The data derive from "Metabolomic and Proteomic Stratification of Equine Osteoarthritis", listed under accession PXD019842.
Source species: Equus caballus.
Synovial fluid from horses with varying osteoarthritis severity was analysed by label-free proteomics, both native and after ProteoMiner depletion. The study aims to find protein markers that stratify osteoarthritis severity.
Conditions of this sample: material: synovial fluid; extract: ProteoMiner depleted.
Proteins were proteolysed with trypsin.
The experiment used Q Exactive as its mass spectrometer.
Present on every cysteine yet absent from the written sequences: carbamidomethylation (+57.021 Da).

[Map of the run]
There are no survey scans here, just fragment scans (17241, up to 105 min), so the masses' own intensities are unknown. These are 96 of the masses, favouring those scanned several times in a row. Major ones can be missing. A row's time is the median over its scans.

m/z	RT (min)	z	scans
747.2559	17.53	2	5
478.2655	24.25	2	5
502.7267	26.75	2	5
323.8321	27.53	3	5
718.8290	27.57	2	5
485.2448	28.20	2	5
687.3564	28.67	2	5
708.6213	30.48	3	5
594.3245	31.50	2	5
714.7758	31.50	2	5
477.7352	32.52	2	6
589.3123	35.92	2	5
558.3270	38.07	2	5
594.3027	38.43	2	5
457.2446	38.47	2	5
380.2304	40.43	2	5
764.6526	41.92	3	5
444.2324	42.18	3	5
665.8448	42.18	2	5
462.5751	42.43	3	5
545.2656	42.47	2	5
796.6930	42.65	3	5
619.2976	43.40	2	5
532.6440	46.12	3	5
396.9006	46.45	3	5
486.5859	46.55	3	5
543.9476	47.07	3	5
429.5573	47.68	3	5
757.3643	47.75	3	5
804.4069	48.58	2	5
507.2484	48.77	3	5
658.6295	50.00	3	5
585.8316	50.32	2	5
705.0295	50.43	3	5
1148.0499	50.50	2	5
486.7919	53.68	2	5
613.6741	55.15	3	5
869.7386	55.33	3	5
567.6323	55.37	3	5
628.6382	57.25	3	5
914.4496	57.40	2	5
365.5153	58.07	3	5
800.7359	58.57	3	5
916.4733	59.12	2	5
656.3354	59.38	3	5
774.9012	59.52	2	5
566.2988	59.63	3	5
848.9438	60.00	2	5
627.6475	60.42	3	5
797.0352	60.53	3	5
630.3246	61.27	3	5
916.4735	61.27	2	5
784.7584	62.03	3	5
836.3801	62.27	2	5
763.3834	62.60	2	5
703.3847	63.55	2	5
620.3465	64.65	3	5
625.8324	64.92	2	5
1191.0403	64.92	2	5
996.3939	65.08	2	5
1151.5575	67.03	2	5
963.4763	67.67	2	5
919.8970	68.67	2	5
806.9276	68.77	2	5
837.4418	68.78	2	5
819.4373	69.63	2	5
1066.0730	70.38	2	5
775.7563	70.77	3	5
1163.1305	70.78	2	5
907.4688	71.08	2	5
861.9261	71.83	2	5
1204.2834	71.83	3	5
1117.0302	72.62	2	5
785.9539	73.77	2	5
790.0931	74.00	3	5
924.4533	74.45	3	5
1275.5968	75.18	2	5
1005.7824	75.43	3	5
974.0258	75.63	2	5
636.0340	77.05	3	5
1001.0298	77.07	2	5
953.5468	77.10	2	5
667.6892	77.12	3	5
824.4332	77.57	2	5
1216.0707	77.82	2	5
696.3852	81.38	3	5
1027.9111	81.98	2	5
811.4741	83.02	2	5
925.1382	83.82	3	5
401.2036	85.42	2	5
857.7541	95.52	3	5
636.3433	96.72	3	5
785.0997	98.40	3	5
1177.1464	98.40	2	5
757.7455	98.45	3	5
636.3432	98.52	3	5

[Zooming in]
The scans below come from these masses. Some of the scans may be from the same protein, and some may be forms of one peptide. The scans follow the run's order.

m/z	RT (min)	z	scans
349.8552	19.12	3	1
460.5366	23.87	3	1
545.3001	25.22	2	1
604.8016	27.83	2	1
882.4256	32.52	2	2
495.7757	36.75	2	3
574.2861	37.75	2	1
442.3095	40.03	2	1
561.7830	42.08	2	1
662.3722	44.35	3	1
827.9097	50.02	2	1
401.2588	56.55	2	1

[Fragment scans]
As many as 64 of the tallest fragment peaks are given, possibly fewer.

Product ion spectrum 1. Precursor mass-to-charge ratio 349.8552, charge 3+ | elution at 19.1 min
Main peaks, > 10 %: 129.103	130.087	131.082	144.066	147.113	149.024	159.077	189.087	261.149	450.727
Fragment matches: none made
Likeliest peptide: no reliable match

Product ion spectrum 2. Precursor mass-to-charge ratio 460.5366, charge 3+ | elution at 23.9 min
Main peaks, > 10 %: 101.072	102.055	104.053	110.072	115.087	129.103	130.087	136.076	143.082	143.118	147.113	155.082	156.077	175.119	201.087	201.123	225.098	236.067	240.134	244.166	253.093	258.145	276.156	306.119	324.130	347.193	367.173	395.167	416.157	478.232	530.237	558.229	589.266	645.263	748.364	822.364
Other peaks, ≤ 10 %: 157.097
Fragment matches: 147.11 (y1), 276.16 (y2), 347.19 (y3), 478.23 (y4), 822.36 (y7), 143.08 (b2), 395.17 (b4), 558.23 (b5), 645.26 (b6), 129.10 (y1-H2O), 130.09 (y1-NH3), 258.15 (y2-H2O), 589.27 (y5-NH3), 115.09 (a2), 367.17 (a4), 530.24 (a5), 201.09 (AE internal), 225.10 (DH-CO internal), 253.09 (DH internal), 324.13 (ADH internal), 416.16 (DHY internal), 101.07 (immonium Q), 102.06 (immonium E), 104.05 (immonium M), 110.07 (immonium H), 136.08 (immonium Y)
Likeliest peptide: AADHYSEQMAEK
Chance of being right: 99%
Protein: Guanylate binding protein family member 6 (GBP6, A0A3Q2LTG3)

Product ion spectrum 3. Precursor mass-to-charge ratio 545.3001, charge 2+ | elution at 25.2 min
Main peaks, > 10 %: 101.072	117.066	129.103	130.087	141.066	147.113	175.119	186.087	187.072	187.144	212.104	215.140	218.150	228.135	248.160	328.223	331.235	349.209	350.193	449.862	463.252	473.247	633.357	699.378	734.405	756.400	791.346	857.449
Fragment matches: 147.11 (y1), 248.16 (y2), 349.21 (y3), 463.25 (y4), 633.36 (y6), 734.41 (y7), 228.14 (b3), 129.10 (y1-H2O), 130.09 (y1-NH3), 101.07 (a2)
Likeliest peptide: GAVQTGINTTK
Chance of being right: 99%
Protein: Perilipin-4 (PLIN4, A0A3Q2LFC7)

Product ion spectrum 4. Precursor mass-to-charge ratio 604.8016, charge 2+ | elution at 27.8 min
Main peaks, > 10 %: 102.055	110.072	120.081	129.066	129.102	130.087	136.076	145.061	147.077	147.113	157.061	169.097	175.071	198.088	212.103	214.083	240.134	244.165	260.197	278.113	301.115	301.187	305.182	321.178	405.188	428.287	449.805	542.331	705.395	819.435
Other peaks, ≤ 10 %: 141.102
Fragment matches: 147.11 (y1), 260.20 (y2), 428.29 (y4), 542.33 (y5), 705.40 (y6), 819.44 (y7), 175.07 (b2), 129.10 (y1-H2O), 130.09 (y1-NH3), 157.06 (b2-H2O), 214.08 (b3-H2O), 301.12 (b4-H2O), 147.08 (a2), 141.10 (PA-CO internal), 145.06 (SG internal), 169.10 (PA internal), 212.10 (NP internal), 278.11 (NY internal), 136.08 (immonium Y)
Likeliest peptide: SSGSANYNPALK
Chance of being right: 99%
Protein: Ig mu chain C region (IGHM, A0A3Q2H908)

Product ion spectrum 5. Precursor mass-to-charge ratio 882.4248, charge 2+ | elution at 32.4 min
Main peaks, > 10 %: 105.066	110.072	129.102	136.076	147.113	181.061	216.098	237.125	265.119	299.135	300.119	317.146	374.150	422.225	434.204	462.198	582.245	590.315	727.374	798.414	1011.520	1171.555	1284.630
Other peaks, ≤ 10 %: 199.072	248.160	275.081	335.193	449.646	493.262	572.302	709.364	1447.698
Fragment matches: 147.11 (y1), 248.16 (y2), 335.19 (y3), 422.23 (y4), 493.26 (y5), 590.32 (y6), 727.37 (y7), 798.41 (y8), 1011.52 (y10), 1171.56 (y11), 1284.63 (y12), 1447.70 (y13), 216.10 (b2), 317.15 (b3), 129.10 (y1-H2O), 572.30 (y6-H2O), 709.36 (y7-H2O), 199.07 (b2-NH3), 299.14 (b3-H2O), 300.12 (b3-NH3), 462.20 (b4-H2O), 237.13 (TY-CO internal), 265.12 (TY internal), 275.08 (CN internal), 374.15 (CNV internal), 110.07 (immonium H), 136.08 (immonium Y)
Likeliest peptide: SQTYICNVAHPASSTK
Chance of being right: 99%
Protein: Immunoglobulin heavy constant mu (IGHM, A0A5F5PLA4)

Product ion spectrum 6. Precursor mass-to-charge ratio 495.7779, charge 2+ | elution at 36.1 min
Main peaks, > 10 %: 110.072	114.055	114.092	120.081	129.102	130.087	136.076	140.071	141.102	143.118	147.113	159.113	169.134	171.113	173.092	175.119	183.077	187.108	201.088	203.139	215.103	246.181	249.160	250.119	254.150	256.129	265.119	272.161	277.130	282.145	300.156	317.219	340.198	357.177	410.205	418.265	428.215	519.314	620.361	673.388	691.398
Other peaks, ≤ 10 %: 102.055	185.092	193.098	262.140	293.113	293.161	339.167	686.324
Fragment matches: 147.11 (y1), 246.18 (y2), 317.22 (y3), 418.27 (y4), 519.31 (y5), 620.36 (y6), 691.40 (y7), 114.06 (b1), 201.09 (b2), 300.16 (b3), 129.10 (y1-H2O), 130.09 (y1-NH3), 673.39 (y7-H2O), 183.08 (b2-H2O), 282.15 (b3-H2O), 173.09 (a2), 272.16 (a3)
Likeliest peptide: [Acetyl]-ASVATTTAVK
Chance of being right: 99%
Protein: S-methyl-5'-thioadenosine phosphorylase (LOC100065392, A0A3Q2HNX5)

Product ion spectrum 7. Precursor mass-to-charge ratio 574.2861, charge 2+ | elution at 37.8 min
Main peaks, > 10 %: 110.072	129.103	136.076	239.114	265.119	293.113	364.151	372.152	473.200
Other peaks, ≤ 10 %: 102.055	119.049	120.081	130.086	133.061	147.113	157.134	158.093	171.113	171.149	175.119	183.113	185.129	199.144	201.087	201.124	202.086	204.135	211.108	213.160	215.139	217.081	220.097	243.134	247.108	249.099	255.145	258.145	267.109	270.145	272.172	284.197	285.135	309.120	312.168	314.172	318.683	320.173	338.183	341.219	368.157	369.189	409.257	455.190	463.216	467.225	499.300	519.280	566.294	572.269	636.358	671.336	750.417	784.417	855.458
Fragment matches: 372.15 (y3), 473.20 (y4), 572.27 (y5), 671.34 (y6), 784.42 (y7), 855.46 (y8), 293.11 (b2), 364.15 (b3), 217.08 (y2-H2O), 455.19 (y4-H2O), 265.12 (a2), 157.13 (AL-CO internal), 171.15 (VV-CO internal), 183.11 (VT-H2O internal), 185.13 (AL internal), 199.14 (VV internal), 201.09 (EA internal), 201.12 (VT internal), 213.16 (LV internal), 239.11 (TH internal), 249.10 (HE-H2O internal), 267.11 (HE internal), 284.20 (ALV internal), 314.17 (EAL internal), 320.17 (VTH-H2O internal), 338.18 (VTH internal), 368.16 (THE internal), 467.23 (VTHE internal), 102.06 (immonium E), 110.07 (immonium H), 136.08 (immonium Y)
Likeliest peptide: YEALVVTHES
Chance of being right: 99%
Protein: Fibrinogen gamma chain (FGG, F6W2Y1)

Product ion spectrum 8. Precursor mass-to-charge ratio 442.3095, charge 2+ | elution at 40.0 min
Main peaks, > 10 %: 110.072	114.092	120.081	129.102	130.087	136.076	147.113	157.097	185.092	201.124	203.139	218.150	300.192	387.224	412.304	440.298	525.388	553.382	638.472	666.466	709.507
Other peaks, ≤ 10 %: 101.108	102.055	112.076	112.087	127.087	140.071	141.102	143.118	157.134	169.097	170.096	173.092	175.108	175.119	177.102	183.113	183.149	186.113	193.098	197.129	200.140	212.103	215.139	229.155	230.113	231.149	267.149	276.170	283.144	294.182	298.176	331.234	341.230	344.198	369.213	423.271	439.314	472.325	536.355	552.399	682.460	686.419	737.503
Fragment matches: 147.11 (y1), 218.15 (y2), 331.23 (y3), 341.23 (b3), 440.30 (b4), 553.38 (b5), 666.47 (b6), 737.50 (b7), 129.10 (y1-H2O), 130.09 (y1-NH3), 200.14 (y2-H2O), 201.12 (y2-NH3), 423.27 (b4-NH3), 536.36 (b5-NH3), 412.30 (a4), 525.39 (a5), 638.47 (a6), 709.51 (a7), 101.11 (immonium K), 112.09 (immonium R-NH3)
Likeliest peptide: RALVILAK
Chance of being right: 75%
Protein: protein deglycase (PARK7, F6WPB4), if the peptide is right

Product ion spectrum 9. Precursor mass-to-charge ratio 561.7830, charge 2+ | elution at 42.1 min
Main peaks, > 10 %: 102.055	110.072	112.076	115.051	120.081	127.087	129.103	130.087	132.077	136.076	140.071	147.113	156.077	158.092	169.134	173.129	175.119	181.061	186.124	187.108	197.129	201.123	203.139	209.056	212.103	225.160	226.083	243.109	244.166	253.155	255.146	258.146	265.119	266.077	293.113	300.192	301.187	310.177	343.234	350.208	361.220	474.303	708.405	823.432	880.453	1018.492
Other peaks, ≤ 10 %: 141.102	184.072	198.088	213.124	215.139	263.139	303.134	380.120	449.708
Fragment matches: 175.12 (y1), 361.22 (y3), 474.30 (y4), 708.41 (y6), 823.43 (y7), 880.45 (y8), 243.11 (b2), 158.09 (y1-NH3), 226.08 (b2-NH3), 300.19 (LSV internal), 120.08 (immonium F)
Likeliest peptide: NQGDFSLSVR
Chance of being right: 99%
Protein: Tyrosine-protein phosphatase non-receptor type (PTPN6, F6U9W6)

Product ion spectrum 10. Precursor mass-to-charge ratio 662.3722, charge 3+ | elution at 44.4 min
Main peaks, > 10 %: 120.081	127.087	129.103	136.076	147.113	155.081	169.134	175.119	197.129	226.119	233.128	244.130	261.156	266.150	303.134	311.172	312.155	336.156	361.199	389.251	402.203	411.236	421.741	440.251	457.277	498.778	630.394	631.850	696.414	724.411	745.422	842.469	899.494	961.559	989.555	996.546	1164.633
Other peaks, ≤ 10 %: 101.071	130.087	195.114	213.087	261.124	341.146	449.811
Fragment matches: 175.12 (y1), 389.25 (y3), 630.39 (y5), 745.42 (y6), 842.47 (y7), 421.74 (y7^2), 899.49 (y8), 996.55 (y9), 498.78 (y9^2), 1164.63 (y11), 724.41 (b7), 411.24 (b8^2), 989.56 (b10), 311.17 (b3-H2O), 312.16 (b3-NH3), 696.41 (a7), 961.56 (a10), 127.09 (PG-CO internal), 155.08 (PG internal), 195.11 (PP internal), 213.09 (PD internal), 226.12 (APG internal), 266.15 (APP internal), 341.15 (PDQ internal), 101.07 (immonium Q)
Likeliest peptide: LQSRPAAPPAPGPDQLTLR
Chance of being right: 99%
Protein: Synaptic vesicle membrane protein VAT-1 homolog (VAT1, F6XC16)

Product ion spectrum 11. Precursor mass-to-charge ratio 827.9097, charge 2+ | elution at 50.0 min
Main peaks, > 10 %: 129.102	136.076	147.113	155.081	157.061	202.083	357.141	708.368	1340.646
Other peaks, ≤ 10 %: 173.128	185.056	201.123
Fragment matches: 147.11 (y1), 708.37 (y6), 1340.65 (y12), 202.08 (b2), 129.10 (y1-H2O), 185.06 (b2-NH3), 155.08 (PG internal), 357.14 (PGSD internal), 136.08 (immonium Y)
Likeliest peptide: SNIPGSDYINANYVK
Chance of being right: 90%
Protein: Tyrosine-protein phosphatase non-receptor type (PTPN6, F6U9W6)

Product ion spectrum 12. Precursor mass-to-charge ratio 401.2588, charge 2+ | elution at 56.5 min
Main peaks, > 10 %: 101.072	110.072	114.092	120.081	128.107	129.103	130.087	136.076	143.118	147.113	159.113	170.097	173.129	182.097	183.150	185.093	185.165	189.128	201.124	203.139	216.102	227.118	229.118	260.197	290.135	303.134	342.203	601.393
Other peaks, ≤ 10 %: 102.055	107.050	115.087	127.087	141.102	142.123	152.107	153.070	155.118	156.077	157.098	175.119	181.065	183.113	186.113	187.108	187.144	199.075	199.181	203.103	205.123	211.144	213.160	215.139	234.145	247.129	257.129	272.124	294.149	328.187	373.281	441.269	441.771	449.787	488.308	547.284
Fragment matches: 147.11 (y1), 260.20 (y2), 373.28 (y3), 488.31 (y4), 601.39 (y5), 201.12 (b2), 129.10 (y1-H2O), 130.09 (y1-NH3), 183.11 (b2-H2O), 173.13 (a2), 328.19 (VLD internal), 342.20 (LDL internal), 441.27 (VLDL internal)
Likeliest peptide: TVLDLLK
Chance of being right: 98%
Protein: HHIP like 2 (HHIPL2, F6TAH8)

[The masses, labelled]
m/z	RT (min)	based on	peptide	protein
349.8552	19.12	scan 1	unknown	-
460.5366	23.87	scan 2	AADHYSEQMAEK	GBP6
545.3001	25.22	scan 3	GAVQTGINTTK	PLIN4
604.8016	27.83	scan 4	SSGSANYNPALK	IGHM
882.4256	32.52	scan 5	SQTYICNVAHPASSTK	IGHM
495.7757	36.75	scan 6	[Acetyl]-ASVATTTAVK	S-methyl-5'-thioadenosine phosphorylase (A0A3Q2HNX5)
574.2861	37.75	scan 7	YEALVVTHES	FGG
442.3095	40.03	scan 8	RALVILAK (uncertain)	PARK7, if the peptide is right
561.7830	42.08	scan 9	NQGDFSLSVR	PTPN6
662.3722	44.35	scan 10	LQSRPAAPPAPGPDQLTLR	VAT1
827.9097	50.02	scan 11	SNIPGSDYINANYVK	PTPN6
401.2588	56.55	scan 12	TVLDLLK	HHIPL2

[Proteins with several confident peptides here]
- Scans 9 and 11: 2 peptides of Tyrosine-protein phosphatase non-receptor type (PTPN6, F6U9W6). These scans cover residues 37-46 and 296-310 of its 597 residues.